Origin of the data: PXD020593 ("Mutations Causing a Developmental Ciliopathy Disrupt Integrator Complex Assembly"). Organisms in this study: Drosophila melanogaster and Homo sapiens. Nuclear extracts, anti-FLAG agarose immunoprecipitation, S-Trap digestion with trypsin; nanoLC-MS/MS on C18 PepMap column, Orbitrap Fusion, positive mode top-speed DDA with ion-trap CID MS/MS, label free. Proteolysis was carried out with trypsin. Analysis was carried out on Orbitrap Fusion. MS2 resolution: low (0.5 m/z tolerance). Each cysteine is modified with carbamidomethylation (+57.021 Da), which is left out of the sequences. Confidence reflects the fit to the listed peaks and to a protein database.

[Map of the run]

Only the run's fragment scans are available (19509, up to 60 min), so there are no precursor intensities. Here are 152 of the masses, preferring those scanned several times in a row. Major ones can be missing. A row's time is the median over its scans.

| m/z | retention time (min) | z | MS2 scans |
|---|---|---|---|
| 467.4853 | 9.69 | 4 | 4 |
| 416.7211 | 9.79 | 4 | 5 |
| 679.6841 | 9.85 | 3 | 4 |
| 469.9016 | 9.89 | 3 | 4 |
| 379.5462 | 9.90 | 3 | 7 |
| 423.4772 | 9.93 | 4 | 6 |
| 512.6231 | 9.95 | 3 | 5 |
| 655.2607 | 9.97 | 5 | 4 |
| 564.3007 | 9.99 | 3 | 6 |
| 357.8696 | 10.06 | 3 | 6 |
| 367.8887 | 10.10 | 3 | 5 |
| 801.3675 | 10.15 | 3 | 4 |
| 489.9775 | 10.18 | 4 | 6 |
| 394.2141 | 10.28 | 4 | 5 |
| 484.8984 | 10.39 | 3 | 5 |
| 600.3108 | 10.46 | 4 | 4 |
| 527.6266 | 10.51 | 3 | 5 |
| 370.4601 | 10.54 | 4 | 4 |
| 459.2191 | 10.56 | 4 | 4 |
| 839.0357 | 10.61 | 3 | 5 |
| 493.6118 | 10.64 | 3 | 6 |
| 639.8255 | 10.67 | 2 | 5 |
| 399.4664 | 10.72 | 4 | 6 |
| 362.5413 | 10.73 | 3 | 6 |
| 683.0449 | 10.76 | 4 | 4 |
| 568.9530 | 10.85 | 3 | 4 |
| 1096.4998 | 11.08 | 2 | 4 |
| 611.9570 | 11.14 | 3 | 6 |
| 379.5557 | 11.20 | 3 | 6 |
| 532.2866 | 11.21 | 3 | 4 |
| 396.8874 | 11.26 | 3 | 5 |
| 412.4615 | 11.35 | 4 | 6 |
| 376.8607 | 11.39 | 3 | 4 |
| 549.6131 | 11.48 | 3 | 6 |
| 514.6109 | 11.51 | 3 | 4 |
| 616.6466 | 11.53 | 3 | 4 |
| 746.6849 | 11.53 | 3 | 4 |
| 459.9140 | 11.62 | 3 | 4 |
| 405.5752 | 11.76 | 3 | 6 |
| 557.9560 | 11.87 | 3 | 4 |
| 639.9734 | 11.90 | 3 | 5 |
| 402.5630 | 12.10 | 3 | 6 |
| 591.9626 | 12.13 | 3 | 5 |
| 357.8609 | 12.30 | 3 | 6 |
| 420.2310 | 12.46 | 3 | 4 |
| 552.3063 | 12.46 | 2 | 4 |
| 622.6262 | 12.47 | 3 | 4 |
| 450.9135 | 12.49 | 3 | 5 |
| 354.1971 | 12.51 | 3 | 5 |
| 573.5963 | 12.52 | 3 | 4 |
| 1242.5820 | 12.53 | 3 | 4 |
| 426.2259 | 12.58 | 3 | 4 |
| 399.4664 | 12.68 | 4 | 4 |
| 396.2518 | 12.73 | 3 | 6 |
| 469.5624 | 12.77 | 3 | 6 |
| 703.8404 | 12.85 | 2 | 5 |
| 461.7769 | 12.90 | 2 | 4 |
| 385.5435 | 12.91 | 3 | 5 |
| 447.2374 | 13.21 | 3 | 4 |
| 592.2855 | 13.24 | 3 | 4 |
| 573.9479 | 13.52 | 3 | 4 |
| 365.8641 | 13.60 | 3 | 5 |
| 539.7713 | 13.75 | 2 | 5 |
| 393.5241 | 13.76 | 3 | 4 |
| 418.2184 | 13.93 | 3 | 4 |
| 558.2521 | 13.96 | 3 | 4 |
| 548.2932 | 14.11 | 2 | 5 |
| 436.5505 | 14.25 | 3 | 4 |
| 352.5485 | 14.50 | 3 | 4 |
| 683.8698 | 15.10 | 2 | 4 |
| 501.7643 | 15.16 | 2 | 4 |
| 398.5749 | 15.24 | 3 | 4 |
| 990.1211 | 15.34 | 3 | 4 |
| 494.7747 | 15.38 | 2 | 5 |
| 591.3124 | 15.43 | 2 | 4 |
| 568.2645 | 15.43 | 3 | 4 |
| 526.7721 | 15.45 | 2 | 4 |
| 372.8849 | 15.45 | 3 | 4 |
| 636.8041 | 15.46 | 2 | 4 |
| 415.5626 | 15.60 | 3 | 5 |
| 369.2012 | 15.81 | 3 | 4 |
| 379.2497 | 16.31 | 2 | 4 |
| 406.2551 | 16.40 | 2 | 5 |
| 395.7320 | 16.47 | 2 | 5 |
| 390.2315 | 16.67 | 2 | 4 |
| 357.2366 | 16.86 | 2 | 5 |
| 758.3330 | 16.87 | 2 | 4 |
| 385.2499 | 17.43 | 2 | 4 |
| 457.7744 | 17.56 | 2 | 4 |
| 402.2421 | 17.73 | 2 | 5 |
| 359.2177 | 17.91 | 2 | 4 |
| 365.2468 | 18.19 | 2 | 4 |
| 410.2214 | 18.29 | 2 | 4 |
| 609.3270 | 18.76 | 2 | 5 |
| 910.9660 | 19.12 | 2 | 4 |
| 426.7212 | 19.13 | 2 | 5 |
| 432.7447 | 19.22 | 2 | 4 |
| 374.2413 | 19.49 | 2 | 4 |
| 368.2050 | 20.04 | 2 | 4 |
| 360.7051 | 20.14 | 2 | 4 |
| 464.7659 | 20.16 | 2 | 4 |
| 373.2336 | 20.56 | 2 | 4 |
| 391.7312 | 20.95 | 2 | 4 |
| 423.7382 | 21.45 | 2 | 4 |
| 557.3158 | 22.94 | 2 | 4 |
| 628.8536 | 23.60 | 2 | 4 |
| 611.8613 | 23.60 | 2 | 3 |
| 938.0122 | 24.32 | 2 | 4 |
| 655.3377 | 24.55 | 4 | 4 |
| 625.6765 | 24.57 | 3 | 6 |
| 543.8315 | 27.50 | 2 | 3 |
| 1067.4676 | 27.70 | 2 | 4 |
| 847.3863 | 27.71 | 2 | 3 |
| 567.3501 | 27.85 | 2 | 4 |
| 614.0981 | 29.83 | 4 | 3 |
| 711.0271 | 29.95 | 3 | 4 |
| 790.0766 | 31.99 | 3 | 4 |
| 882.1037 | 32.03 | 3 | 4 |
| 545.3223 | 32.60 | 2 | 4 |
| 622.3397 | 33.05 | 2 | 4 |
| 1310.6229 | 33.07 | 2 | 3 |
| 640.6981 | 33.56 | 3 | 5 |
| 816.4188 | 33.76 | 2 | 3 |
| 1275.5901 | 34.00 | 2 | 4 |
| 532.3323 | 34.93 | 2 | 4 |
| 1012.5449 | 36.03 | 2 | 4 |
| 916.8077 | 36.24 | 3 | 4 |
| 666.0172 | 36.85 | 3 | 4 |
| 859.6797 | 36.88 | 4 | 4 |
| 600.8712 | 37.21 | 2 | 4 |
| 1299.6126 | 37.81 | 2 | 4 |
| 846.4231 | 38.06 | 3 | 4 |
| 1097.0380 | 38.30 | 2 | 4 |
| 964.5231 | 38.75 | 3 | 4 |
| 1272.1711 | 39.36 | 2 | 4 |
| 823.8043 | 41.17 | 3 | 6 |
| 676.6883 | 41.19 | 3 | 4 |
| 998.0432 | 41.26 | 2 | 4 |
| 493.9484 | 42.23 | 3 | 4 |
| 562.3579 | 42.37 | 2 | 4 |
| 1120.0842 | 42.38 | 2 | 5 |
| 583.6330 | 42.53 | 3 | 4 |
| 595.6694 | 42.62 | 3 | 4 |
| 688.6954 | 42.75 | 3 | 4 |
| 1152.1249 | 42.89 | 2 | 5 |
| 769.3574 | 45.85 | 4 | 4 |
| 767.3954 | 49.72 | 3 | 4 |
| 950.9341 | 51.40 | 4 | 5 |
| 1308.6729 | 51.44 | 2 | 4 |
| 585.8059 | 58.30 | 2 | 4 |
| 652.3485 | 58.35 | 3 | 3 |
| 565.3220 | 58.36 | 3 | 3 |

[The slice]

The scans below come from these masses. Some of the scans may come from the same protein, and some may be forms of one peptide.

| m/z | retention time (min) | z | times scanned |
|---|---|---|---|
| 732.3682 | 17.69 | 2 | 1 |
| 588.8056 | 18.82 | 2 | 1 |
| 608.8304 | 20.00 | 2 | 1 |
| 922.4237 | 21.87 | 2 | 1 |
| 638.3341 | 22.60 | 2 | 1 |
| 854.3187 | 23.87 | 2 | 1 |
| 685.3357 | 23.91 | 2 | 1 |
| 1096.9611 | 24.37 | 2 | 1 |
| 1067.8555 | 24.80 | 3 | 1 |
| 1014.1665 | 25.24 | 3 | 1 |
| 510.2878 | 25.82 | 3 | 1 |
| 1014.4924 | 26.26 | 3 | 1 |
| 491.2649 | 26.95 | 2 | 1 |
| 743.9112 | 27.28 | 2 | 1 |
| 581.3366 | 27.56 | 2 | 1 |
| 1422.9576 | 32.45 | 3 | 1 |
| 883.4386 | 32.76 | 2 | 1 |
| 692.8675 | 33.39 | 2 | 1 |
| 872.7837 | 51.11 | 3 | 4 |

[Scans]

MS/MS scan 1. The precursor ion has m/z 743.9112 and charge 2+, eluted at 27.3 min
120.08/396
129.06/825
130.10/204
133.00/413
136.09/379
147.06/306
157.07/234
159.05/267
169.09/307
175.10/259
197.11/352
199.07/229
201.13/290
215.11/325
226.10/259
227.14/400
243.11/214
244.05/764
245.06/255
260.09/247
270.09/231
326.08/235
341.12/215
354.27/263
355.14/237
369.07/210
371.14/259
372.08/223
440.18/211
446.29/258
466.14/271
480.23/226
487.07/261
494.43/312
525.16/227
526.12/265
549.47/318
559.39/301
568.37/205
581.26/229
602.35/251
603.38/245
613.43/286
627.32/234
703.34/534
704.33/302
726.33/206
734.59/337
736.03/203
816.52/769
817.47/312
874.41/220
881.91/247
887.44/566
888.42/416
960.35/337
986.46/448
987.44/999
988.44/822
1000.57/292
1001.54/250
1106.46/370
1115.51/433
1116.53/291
Peak labels: 147.06 [y1], 260.09 [y2], 446.29 [y4], 602.35 [y6], 703.34 [y7], 816.52 [y8], 887.44 [y9], 1000.57 [y10], 1115.51 [y11], 244.05 [b2], 372.08 [b3], 487.07 [b4], 129.06 [y1-H2O], 243.11 [y2-NH3], 341.12 [y3-H2O], 613.43 [y12-H2O++], 226.10 [b2-H2O], 734.59 [p-H2O++], 704.33 [y7 13C], 817.47 [y8 13C], 888.42 [y9 13C], 1116.53 [y11 13C]
Proposed peptides:
1. DQQDLAITGVSVLK (99%)
From: JmjC domain-containing histone demethylation protein 1 (Kdm2, Q9VHH9, Drosophila melanogaster)

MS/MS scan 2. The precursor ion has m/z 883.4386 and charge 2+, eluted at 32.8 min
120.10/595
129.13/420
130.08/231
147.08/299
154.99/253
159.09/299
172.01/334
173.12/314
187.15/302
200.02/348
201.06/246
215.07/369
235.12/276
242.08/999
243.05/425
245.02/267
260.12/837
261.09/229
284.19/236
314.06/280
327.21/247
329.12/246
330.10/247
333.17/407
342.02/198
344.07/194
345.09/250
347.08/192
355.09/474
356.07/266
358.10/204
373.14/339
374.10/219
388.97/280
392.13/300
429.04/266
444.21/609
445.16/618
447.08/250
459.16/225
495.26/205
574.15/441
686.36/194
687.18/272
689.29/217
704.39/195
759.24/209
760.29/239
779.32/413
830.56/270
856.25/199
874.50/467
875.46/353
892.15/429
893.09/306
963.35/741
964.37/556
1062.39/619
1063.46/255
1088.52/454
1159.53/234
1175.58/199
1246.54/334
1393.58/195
Peak labels: 147.08 [y1], 333.17 [y2], 779.32 [y6], 892.15 [y7], 963.35 [y8], 1062.39 [y9], 1175.58 [y10], 200.02 [b2], 347.08 [b3], 704.39 [b6], 129.13 [y1-H2O], 329.12 [b3-H2O], 330.10 [b3-NH3], 574.15 [b5-NH3], 686.36 [b6-H2O], 687.18 [b6-NH3], 856.25 [b8-H2O], 172.01 [a2], 445.16 [b4-NH3 or y3-NH3], 874.50 [p-H2O++], 120.10 [immonium F], 159.09 [immonium W], 893.09 [y7 13C], 964.37 [y8 13C], 1063.46 [y9 13C]
Proposed peptides:
1. QAFDELVAISETEWK (99%)
From: LD23647p (Dmel\CG5787, Q9VK59, Drosophila melanogaster)

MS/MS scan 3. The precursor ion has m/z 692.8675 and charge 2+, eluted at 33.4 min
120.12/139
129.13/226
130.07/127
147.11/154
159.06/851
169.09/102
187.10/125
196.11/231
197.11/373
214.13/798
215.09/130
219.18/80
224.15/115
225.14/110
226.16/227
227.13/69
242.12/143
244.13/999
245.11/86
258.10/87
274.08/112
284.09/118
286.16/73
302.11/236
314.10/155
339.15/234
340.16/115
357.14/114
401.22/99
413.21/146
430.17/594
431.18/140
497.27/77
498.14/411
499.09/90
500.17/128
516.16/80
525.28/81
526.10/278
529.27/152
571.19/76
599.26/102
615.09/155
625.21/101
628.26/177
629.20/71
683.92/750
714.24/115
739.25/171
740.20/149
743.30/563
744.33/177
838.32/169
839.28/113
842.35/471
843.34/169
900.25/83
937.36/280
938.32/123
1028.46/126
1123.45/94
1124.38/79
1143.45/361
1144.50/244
Peak labels: 147.11 [y1], 244.13 [y2], 430.17 [y3], 529.27 [y4], 628.26 [y5], 743.30 [y6], 842.35 [y7], 1028.46 [y8], 1143.45 [y9], 242.12 [b2], 357.14 [b3], 339.15 [b3-H2O], 526.10 [b4-NH3], 625.21 [b5-NH3], 739.25 [b6-H2O], 838.32 [b7-H2O], 937.36 [b8-H2O], 1123.45 [b9-H2O], 214.13 [a2], 683.92 [p-H2O++], 159.06 [immonium W], 431.18 [y3 13C], 629.20 [y5 13C], 744.33 [y6 13C], 843.34 [y7 13C], 1144.50 [y9 13C]
Proposed peptides:
1. QIDWVDVVWPK (99%)
From: JmjC domain-containing histone demethylation protein 1 (Kdm2, Q9VHH9, Drosophila melanogaster)

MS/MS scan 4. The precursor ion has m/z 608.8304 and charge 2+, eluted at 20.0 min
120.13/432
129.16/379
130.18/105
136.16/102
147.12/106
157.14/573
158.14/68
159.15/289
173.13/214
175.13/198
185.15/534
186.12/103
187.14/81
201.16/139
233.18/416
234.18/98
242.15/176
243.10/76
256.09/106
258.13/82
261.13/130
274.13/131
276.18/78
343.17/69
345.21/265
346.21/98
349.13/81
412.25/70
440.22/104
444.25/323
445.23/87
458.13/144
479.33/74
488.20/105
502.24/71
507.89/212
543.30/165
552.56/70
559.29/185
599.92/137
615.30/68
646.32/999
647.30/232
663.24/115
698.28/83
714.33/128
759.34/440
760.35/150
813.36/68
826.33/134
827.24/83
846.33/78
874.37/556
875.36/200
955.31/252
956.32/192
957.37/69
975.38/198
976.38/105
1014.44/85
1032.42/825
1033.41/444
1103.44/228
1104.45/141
Peak labels: 175.13 [y1], 274.13 [y2], 345.21 [y3], 444.25 [y4], 559.29 [y5], 646.32 [y6], 759.34 [y7], 874.37 [y8], 975.38 [y9], 488.20 [y9++], 1032.42 [y10], 1103.44 [y11], 552.56 [y11++], 185.15 [b2], 242.15 [b3], 343.17 [b4], 458.13 [b5], 256.09 [y2-H2O], 479.33 [y9-H2O++], 1014.44 [y10-H2O], 440.22 [b5-H2O], 157.14 [a2], 543.30 [a6 or y11-H2O++], 599.92 [p-H2O++], 445.23 [y4 13C], 647.30 [y6 13C], 760.35 [y7 13C], 875.36 [y8 13C], 976.38 [y9 13C], 1033.41 [y10 13C], 1104.45 [y11 13C]
Proposed peptides:
1. LAGTDISDVAVR (99%)
From: JmjC domain-containing histone demethylation protein 1 (Kdm2, Q9VHH9, Drosophila melanogaster)

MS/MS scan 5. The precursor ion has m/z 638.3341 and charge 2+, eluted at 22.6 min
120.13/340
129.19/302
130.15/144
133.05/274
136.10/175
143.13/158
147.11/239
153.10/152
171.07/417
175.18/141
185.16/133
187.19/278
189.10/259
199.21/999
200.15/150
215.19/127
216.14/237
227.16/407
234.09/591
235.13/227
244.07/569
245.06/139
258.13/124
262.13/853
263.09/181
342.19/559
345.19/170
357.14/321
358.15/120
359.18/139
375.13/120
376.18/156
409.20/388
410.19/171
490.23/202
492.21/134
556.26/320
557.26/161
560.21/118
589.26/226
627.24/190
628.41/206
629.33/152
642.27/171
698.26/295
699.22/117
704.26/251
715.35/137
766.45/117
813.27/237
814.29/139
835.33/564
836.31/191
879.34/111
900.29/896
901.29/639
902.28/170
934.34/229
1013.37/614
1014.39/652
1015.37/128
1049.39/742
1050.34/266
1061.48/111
Peak labels: 147.11 [y1], 376.18 [y3], 490.23 [y4], 589.26 [y5], 704.26 [y6], 835.33 [y7], 934.34 [y8], 1049.39 [y9], 227.16 [b2], 342.19 [b3], 900.29 [b8], 258.13 [y2-NH3], 359.18 [y3-NH3], 199.21 [a2], 836.31 [y7 13C], 901.29 [b8 13C], 1050.34 [y9 13C]
Proposed peptides:
1. LLDVMDVNTQK (99%)
From: JmjC domain-containing histone demethylation protein 1 (Kdm2, Q9VHH9, Drosophila melanogaster)

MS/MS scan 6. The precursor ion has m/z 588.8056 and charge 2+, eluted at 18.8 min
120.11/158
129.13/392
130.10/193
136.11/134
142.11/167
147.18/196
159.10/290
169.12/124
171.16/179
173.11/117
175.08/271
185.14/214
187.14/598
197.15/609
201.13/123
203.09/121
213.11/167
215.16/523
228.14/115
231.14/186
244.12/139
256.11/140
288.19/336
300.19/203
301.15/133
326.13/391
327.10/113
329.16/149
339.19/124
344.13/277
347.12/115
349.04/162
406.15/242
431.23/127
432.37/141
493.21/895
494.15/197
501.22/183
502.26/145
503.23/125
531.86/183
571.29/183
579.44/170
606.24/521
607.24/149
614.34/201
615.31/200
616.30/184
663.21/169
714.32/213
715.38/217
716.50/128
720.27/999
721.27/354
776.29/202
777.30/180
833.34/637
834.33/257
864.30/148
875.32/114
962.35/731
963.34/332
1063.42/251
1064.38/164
Peak labels: 175.08 [y1], 406.15 [y3], 493.21 [y4], 606.24 [y5], 720.27 [y6], 833.34 [y7], 962.35 [y8], 1063.42 [y9], 215.16 [b2], 344.13 [b3], 571.29 [b5], 197.15 [b2-H2O], 326.13 [b3-H2O], 187.14 [a2], 494.15 [y4 13C], 607.24 [y5 13C], 721.27 [y6 13C], 834.33 [y7 13C], 963.34 [y8 13C], 1064.38 [y9 13C]
Proposed peptides:
1. LTELNLSACR (99%)
From: JmjC domain-containing histone demethylation protein 1 (Kdm2, Q9VHH9, Drosophila melanogaster)

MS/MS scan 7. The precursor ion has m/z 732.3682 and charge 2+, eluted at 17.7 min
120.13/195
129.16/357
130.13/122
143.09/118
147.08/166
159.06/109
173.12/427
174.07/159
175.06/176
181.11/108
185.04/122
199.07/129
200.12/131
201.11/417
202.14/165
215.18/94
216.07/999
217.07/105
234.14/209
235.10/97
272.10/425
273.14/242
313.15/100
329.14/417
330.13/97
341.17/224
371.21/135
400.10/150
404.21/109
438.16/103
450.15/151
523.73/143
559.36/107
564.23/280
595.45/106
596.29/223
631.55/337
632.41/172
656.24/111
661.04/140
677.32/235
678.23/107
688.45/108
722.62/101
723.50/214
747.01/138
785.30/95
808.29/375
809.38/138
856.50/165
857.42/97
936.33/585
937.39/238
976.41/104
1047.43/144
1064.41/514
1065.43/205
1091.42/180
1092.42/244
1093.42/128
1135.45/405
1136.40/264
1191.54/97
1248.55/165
Peak labels: 175.06 [y1], 450.15 [y4], 564.23 [y5], 677.32 [y6], 808.29 [y7], 936.33 [y8], 1064.41 [y9], 1135.45 [y10], 1248.55 [y11], 216.07 [b2], 329.14 [b3], 400.10 [b4], 656.24 [b6], 1047.43 [y9-NH3], 199.07 [b2-NH3], 723.50 [p-H2O++], 678.23 [y6 13C], 809.38 [y7 13C], 937.39 [y8 13C], 1065.43 [y9 13C], 1136.40 [y10 13C]
Proposed peptides:
1. SQLAQQMLNSSTR (99%)
From: JmjC domain-containing histone demethylation protein 1 (Kdm2, Q9VHH9, Drosophila melanogaster)

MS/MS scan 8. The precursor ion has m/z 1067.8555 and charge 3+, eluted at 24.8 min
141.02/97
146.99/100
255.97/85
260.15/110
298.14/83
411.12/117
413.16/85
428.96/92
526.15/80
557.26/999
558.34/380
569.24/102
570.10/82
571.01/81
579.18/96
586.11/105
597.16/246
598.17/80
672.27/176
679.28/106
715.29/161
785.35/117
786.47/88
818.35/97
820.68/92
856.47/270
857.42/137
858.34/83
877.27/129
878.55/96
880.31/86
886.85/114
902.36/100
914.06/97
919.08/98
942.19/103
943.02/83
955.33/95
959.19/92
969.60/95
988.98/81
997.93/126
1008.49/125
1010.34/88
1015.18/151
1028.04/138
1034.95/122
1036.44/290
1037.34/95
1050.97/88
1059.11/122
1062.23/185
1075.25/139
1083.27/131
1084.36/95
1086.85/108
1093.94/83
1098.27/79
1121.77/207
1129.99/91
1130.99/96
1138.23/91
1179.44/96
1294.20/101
Peak labels: 146.99 [y1], 260.15 [y2], 557.26 [y5], 672.27 [y6], 785.35 [y7], 969.60 [y9], 886.85 [y16++], 1036.44 [y19++], 1121.77 [y21++], 1294.20 [y25++], 715.29 [b16++], 141.02 [b2-H2O], 255.97 [b3-NH3], 597.16 [b7-H2O], 1050.97 [b22-H2O++], 818.35 [y15++ or a10], 856.47 [y8 or b18-H2O++], 558.34 [y5 13C]
Proposed peptides:
1. GTNN(deam)GGLSGSNGLGNQHYSSSQNLALDPTVLK (50%)
2. GTN(deam)NGGLSGSNGLGNQHYSSSQNLALDPTVLK (15%)
3. GTNNGGLSGSNGLGNQHYSSSQNLALDPTVLK via the M+1 peak (10%)
4. GTNNGGLSGSN(deam)GLGNQHYSSSQNLALDPTVLK (10%)
From: JmjC domain-containing histone demethylation protein 1 (Kdm2, Q9VHH9, Drosophila melanogaster)

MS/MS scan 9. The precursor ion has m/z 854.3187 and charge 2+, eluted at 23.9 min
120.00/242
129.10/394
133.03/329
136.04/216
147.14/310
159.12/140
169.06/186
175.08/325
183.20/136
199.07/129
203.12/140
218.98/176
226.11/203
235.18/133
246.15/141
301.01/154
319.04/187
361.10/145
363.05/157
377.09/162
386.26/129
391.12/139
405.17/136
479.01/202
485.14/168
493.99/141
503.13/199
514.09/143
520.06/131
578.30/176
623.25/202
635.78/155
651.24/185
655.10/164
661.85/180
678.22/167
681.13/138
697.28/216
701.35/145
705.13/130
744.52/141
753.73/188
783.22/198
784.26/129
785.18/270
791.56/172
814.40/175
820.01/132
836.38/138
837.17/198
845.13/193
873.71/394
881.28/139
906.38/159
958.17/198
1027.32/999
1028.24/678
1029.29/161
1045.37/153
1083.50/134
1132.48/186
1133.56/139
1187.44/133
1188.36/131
Peak labels: 147.14 [y1], 246.15 [y2], 377.09 [y3], 623.25 [y5], 783.22 [y6], 1027.32 [y8], 1187.44 [y9], 203.12 [b2], 363.05 [b3], 681.13 [b6], 129.10 [y1-H2O], 503.13 [b5-H2O], 175.08 [a2], 845.13 [p-H2O++], 120.00 [immonium F], 784.26 [y6 13C], 1028.24 [y8 13C]
Proposed peptides:
1. SDCGTCPFCMDMVK (99%)
From: JmjC domain-containing histone demethylation protein 1 (Kdm2, Q9VHH9, Drosophila melanogaster)

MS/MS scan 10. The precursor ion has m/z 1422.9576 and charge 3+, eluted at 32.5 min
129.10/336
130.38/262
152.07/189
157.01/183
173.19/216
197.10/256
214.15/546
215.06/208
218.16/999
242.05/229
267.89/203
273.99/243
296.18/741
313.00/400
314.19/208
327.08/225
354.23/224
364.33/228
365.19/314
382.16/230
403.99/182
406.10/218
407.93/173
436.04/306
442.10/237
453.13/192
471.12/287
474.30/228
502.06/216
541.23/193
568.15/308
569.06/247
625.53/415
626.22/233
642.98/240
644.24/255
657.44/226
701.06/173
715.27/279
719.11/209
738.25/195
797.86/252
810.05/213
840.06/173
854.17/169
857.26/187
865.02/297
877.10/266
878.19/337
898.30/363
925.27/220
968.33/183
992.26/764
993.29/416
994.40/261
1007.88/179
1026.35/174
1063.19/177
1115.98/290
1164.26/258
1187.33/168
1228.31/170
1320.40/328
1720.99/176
Peak labels: 218.16 [y2], 403.99 [y4], 719.11 [y7], 877.10 [y9], 992.26 [y10], 1320.40 [y13], 1164.26 [y22++], 1720.99 [y31++], 242.05 [b2], 313.00 [b3], 157.01 [b3++], 471.12 [b5], 898.30 [b10], 129.10 [y1-H2O], 382.16 [b4-H2O], 453.13 [b5-H2O], 568.15 [b6-H2O], 626.22 [b7-NH3], 214.15 [a2], 1187.33 [b22-NH3++ or b22-H2O++], 993.29 [y10 13C]
Proposed peptides:
1. QLASADGPSALMECSVCYEIAHPDCALSQLDGTEDAADAK (90%)
From: JmjC domain-containing histone demethylation protein 1 (Kdm2, Q9VHH9, Drosophila melanogaster)

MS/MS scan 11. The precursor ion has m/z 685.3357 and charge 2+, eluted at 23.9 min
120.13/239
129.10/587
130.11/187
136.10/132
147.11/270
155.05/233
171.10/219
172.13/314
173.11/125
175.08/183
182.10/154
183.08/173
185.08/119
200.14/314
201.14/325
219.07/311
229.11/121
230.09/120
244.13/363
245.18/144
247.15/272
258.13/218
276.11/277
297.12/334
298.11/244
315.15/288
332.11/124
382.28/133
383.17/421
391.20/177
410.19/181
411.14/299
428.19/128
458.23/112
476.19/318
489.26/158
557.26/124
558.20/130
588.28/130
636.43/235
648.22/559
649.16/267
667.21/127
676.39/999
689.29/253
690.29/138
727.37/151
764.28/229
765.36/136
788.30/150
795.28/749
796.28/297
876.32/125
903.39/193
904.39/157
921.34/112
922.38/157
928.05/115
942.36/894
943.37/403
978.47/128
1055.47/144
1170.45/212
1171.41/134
Peak labels: 147.11 [y1], 276.11 [y2], 476.19 [y4], 648.22 [y6], 795.28 [y7], 942.36 [y8], 1055.47 [y9], 1170.45 [y10], 200.14 [b2], 315.15 [b3], 428.19 [b4], 129.10 [y1-H2O], 258.13 [y2-H2O], 458.23 [y4-H2O], 182.10 [b2-H2O], 183.08 [b2-NH3], 297.12 [b3-H2O], 410.19 [b4-H2O], 411.14 [b4-NH3], 557.26 [b5-H2O], 558.20 [b5-NH3], 876.32 [b8-H2O], 172.13 [a2], 676.39 [p-H2O++], 120.13 [immonium F], 649.16 [y6 13C], 796.28 [y7 13C], 943.37 [y8 13C], 1171.41 [y10 13C]
Proposed peptides:
1. QADIFFGDTVEK (99%)
From: JmjC domain-containing histone demethylation protein 1 (Kdm2, Q9VHH9, Drosophila melanogaster)

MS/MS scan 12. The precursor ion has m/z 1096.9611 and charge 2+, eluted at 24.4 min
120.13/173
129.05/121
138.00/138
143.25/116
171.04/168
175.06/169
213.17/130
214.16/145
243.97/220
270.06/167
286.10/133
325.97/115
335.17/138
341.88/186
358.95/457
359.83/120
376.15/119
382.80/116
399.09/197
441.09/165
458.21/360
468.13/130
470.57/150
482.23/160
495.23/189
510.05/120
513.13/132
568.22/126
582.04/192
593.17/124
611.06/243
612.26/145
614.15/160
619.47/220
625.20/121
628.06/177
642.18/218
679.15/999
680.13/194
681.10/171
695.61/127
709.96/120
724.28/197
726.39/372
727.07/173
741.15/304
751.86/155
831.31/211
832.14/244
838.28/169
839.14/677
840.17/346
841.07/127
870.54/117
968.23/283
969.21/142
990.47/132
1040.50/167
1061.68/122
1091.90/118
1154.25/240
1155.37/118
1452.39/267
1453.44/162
Peak labels: 175.06 [y1], 582.04 [y4], 679.15 [y5], 839.14 [y6], 968.23 [y7], 1154.25 [y8], 1452.39 [y11], 726.39 [y11++], 171.04 [b2], 270.06 [b3], 513.13 [b5], 628.06 [b6], 741.15 [b7], 838.28 [b8], 611.06 [b6-NH3], 724.28 [b7-NH3], 495.23 [b5-H2O or y3], 680.13 [y5 13C], 840.17 [y6 13C], 969.21 [y7 13C], 1155.37 [y8 13C], 1453.44 [y11 13C]
Proposed peptides:
1. GIVNEDLPNSWECPSCCR (99%)
From: JmjC domain-containing histone demethylation protein 1 (Kdm2, Q9VHH9, Drosophila melanogaster)

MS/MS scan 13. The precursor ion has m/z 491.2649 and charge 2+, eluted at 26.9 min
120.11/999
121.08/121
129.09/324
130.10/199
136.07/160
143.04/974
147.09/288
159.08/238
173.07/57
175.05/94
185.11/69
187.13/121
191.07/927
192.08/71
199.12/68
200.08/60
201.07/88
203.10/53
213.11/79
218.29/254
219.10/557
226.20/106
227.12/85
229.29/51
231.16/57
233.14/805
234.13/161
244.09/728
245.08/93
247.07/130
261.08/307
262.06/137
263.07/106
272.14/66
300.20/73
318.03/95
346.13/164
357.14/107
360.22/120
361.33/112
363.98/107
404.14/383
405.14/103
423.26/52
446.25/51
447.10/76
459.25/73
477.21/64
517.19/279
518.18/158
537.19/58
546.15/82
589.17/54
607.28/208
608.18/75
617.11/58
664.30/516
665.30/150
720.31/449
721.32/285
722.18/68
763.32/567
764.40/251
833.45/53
Peak labels: 147.09 [y1], 218.29 [y2], 404.14 [y3], 517.19 [y4], 664.30 [y5], 763.32 [y6], 219.10 [b2], 318.03 [b3], 129.09 [y1-H2O], 300.20 [b3-H2O], 447.10 [b4-H2O], 191.07 [a2], 201.07 [b2-H2O or y2-NH3], 120.11 [immonium F], 159.08 [immonium W], 405.14 [y3 13C], 665.30 [y5 13C]
Proposed peptides:
1. SMVFLWAK (99%)
From: LD23647p (Dmel\CG5787, Q9VK59, Drosophila melanogaster)

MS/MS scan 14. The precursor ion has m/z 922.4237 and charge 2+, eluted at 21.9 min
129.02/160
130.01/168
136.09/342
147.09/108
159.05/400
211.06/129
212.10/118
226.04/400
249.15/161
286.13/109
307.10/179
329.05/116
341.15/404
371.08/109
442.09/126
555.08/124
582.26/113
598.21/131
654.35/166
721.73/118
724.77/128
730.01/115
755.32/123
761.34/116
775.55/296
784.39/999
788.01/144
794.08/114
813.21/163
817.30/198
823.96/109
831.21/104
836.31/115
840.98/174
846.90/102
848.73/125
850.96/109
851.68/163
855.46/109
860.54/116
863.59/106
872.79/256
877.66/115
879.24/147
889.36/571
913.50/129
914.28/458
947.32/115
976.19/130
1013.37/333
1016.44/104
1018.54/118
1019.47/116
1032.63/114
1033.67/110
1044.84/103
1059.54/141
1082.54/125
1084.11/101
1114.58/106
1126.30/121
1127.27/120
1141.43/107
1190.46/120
Peak labels: 147.09 [y1], 307.10 [y2], 813.21 [y6], 914.28 [y7], 1013.37 [y8], 1126.30 [y9], 784.39 [y13++], 840.98 [y14++], 831.21 [b7], 129.02 [y1-H2O], 130.01 [y1-NH3], 249.15 [a2]
Proposed peptides:
1. YLPQDTLVTCCSVCK (99%)
From: JmjC domain-containing histone demethylation protein 1 (Kdm2, Q9VHH9, Drosophila melanogaster)

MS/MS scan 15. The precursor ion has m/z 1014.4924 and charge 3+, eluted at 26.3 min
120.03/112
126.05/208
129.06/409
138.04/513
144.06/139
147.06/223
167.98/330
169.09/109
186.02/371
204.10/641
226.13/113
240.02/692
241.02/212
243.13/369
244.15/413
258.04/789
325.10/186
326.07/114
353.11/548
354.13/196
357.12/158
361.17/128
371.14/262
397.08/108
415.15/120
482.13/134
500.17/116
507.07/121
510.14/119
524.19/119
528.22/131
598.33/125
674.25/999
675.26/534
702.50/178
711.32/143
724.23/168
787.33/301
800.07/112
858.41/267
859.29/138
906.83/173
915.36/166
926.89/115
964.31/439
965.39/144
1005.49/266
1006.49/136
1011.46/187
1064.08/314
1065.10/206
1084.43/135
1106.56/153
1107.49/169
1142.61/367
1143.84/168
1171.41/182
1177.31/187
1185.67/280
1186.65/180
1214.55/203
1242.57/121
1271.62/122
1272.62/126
Peak labels: 147.06 [y1], 361.17 [y3], 674.25 [y6], 787.33 [y7], 858.41 [y8], 1005.49 [y9], 1106.56 [y10], 702.50 [y13++], 906.83 [y17++], 964.31 [y19++], 1064.08 [y21++], 1185.67 [y24++], 1214.55 [y25++], 1271.62 [y26++], 258.04 [b2], 371.14 [b3], 186.02 [b3++], 500.17 [b4], 915.36 [b9], 129.06 [y1-H2O], 243.13 [y2-NH3], 240.02 [b2-H2O], 353.11 [b3-H2O], 482.13 [b4-H2O], 120.03 [immonium F], 675.26 [y6 13C], 859.29 [y8 13C], 1006.49 [y9 13C]
Proposed peptides:
1. EQLEN(deam)GSGVTVGGHGSQPEATFALPTDTLK (95%)
From: JmjC domain-containing histone demethylation protein 1 (Kdm2, Q9VHH9, Drosophila melanogaster)

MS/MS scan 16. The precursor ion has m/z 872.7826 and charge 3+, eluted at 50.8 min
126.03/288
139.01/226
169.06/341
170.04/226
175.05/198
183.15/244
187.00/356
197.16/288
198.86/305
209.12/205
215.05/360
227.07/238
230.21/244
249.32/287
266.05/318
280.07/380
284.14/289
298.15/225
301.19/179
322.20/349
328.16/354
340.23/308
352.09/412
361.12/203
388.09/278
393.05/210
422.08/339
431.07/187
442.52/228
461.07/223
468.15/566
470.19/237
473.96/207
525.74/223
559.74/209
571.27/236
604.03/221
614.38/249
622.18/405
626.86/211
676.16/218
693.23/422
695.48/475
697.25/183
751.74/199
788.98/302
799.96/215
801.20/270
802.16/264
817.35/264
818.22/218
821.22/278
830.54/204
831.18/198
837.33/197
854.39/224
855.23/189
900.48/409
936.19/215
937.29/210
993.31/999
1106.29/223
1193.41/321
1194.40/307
Peak labels: none made
Proposed peptides: unassigned

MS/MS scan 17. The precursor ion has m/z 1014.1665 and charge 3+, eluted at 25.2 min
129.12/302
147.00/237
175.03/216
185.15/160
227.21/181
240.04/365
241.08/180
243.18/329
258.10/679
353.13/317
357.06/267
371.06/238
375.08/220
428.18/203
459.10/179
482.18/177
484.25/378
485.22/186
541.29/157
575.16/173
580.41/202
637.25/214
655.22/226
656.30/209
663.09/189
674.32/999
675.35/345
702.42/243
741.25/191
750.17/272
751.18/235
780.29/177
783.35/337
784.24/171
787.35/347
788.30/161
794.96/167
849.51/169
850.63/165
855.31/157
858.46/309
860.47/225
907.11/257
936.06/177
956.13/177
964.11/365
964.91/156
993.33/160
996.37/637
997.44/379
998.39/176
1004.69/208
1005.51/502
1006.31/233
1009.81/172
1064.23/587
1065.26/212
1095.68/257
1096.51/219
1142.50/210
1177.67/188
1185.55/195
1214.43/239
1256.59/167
Relative to scan 15, this peptide measures about 0.98 Da lighter. Shared peaks include that scan's y8, y9, y13++, y17++, y19++, y21++, y24++ and y25++.
Peak labels: 147.00 [y1], 674.32 [y6], 787.35 [y7], 858.46 [y8], 1005.51 [y9], 1177.67 [y11], 702.42 [y13++], 907.11 [y17++], 964.11 [y19++], 1064.23 [y21++], 1142.50 [y23++], 1185.55 [y24++], 1214.43 [y25++], 258.10 [b2], 371.06 [b3], 129.12 [y1-H2O], 240.04 [b2-H2O], 353.13 [b3-H2O], 482.18 [b4-H2O], 741.25 [b7-NH3], 675.35 [y6 13C], 788.30 [y7 13C], 1006.31 [y9 13C]
Proposed peptides:
1. EQLENGSGVTVGGHGSQPEATFALPTDTLK (99%)
From: JmjC domain-containing histone demethylation protein 1 (Kdm2, Q9VHH9, Drosophila melanogaster)

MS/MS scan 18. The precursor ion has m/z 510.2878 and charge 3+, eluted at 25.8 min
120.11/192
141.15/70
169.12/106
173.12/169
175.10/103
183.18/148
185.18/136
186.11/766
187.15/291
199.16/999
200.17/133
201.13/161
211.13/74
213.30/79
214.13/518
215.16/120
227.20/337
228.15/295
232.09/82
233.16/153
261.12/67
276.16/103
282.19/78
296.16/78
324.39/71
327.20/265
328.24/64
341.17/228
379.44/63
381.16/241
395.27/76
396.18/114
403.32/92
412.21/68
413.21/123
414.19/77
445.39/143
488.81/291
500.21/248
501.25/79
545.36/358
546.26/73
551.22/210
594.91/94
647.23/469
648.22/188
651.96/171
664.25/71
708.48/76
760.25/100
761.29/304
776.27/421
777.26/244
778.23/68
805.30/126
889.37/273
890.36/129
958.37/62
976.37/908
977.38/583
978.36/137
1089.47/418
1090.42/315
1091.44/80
Peak labels: 175.10 [y1], 276.16 [y2], 413.21 [y3], 500.21 [y4], 647.23 [y5], 776.27 [y6], 889.37 [y7], 445.39 [y7++], 976.37 [y8], 488.81 [y8++], 1089.47 [y9], 545.36 [y9++], 594.91 [y10++], 651.96 [y11++], 708.48 [y12++], 227.20 [b2], 341.17 [b3], 395.27 [y3-H2O], 958.37 [y8-H2O], 199.16 [a2], 412.21 [a4], 120.11 [immonium F], 501.25 [y4 13C], 648.22 [y5 13C], 777.26 [y6 13C], 890.36 [y7 13C], 977.38 [y8 13C], 1090.42 [y9 13C]
Proposed peptides:
1. LLNVISLEFSHTR (99%)
From: JmjC domain-containing histone demethylation protein 1 (Kdm2, Q9VHH9, Drosophila melanogaster)

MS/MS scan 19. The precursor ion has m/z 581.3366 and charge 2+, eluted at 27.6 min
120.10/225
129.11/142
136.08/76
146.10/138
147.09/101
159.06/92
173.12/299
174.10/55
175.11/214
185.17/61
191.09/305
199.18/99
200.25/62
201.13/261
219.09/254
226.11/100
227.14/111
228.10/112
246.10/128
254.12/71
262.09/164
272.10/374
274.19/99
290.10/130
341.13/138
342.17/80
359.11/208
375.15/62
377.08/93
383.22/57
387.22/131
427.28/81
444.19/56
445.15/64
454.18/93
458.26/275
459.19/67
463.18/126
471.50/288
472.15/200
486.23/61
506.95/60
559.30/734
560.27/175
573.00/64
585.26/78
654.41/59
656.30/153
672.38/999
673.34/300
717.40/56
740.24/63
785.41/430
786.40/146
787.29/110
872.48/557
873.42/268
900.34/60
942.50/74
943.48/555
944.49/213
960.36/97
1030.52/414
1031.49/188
Peak labels: 175.11 [y1], 274.19 [y2], 387.22 [y3], 458.26 [y4], 559.30 [y5], 672.38 [y6], 785.41 [y7], 872.48 [y8], 943.48 [y9], 1030.52 [y10], 219.09 [b2], 290.10 [b3], 377.08 [b4], 654.41 [y6-H2O], 506.95 [y10-H2O++], 272.10 [b3-H2O], 359.11 [b4-H2O], 472.15 [b5-H2O], 585.26 [b6-H2O], 191.09 [a2], 262.09 [a3], 459.19 [y4 13C], 560.27 [y5 13C], 673.34 [y6 13C], 786.40 [y7 13C], 873.42 [y8 13C], 944.49 [y9 13C], 1031.49 [y10 13C]
Proposed peptides:
1. MSASLLTAIVR (99%)
From: JmjC domain-containing histone demethylation protein 1 (Kdm2, Q9VHH9, Drosophila melanogaster)

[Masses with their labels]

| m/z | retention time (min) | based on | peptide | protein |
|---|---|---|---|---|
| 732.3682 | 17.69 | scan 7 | SQLAQQMLNSSTR | Kdm2 |
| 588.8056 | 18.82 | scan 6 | LTELNLSACR | Kdm2 |
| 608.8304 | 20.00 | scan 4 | LAGTDISDVAVR | Kdm2 |
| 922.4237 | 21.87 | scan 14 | YLPQDTLVTCCSVCK | Kdm2 |
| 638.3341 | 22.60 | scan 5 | LLDVMDVNTQK | Kdm2 |
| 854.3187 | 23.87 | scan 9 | SDCGTCPFCMDMVK | Kdm2 |
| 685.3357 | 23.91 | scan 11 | QADIFFGDTVEK | Kdm2 |
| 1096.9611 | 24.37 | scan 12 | GIVNEDLPNSWECPSCCR | Kdm2 |
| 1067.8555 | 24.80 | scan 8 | GTNN(deam)GGLSGSNGLGNQHYSSSQNLALDPTVLK (modification uncertain) | Kdm2 |
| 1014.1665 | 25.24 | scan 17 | EQLENGSGVTVGGHGSQPEATFALPTDTLK | Kdm2 |
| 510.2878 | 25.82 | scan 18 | LLNVISLEFSHTR | Kdm2 |
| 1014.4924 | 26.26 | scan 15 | EQLEN(deam)GSGVTVGGHGSQPEATFALPTDTLK | Kdm2 |
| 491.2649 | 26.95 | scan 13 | SMVFLWAK | LD23647p (Q9VK59) |
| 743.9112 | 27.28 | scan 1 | DQQDLAITGVSVLK | Kdm2 |
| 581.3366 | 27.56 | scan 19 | MSASLLTAIVR | Kdm2 |
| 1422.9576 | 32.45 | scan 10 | QLASADGPSALMECSVCYEIAHPDCALSQLDGTEDAADAK | Kdm2 |
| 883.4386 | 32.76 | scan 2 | QAFDELVAISETEWK | LD23647p (Q9VK59) |
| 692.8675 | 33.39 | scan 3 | QIDWVDVVWPK | Kdm2 |
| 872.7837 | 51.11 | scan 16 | unknown | - |

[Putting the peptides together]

- Scans 1, 3, 4, 5, 6, 7, 8, 9, 10, 11, 12, 14, 15, 17, 18 and 19: 15 peptides of JmjC domain-containing histone demethylation protein 1 (Kdm2, Q9VHH9, Drosophila melanogaster). These scans cover residues 141-151, 172-184, 197-207, 285-296, 450-463, 540-569, 687-700, 746-803, 975-987, 1040-1071, 1076-1090, 1112-1122, 1219-1230 and 1268-1277 of its 1345 residues.
- Scans 2 and 13: 2 peptides of LD23647p (Dmel\CG5787, Q9VK59, Drosophila melanogaster). These scans cover residues 883-890 and 926-940 of its 950 residues.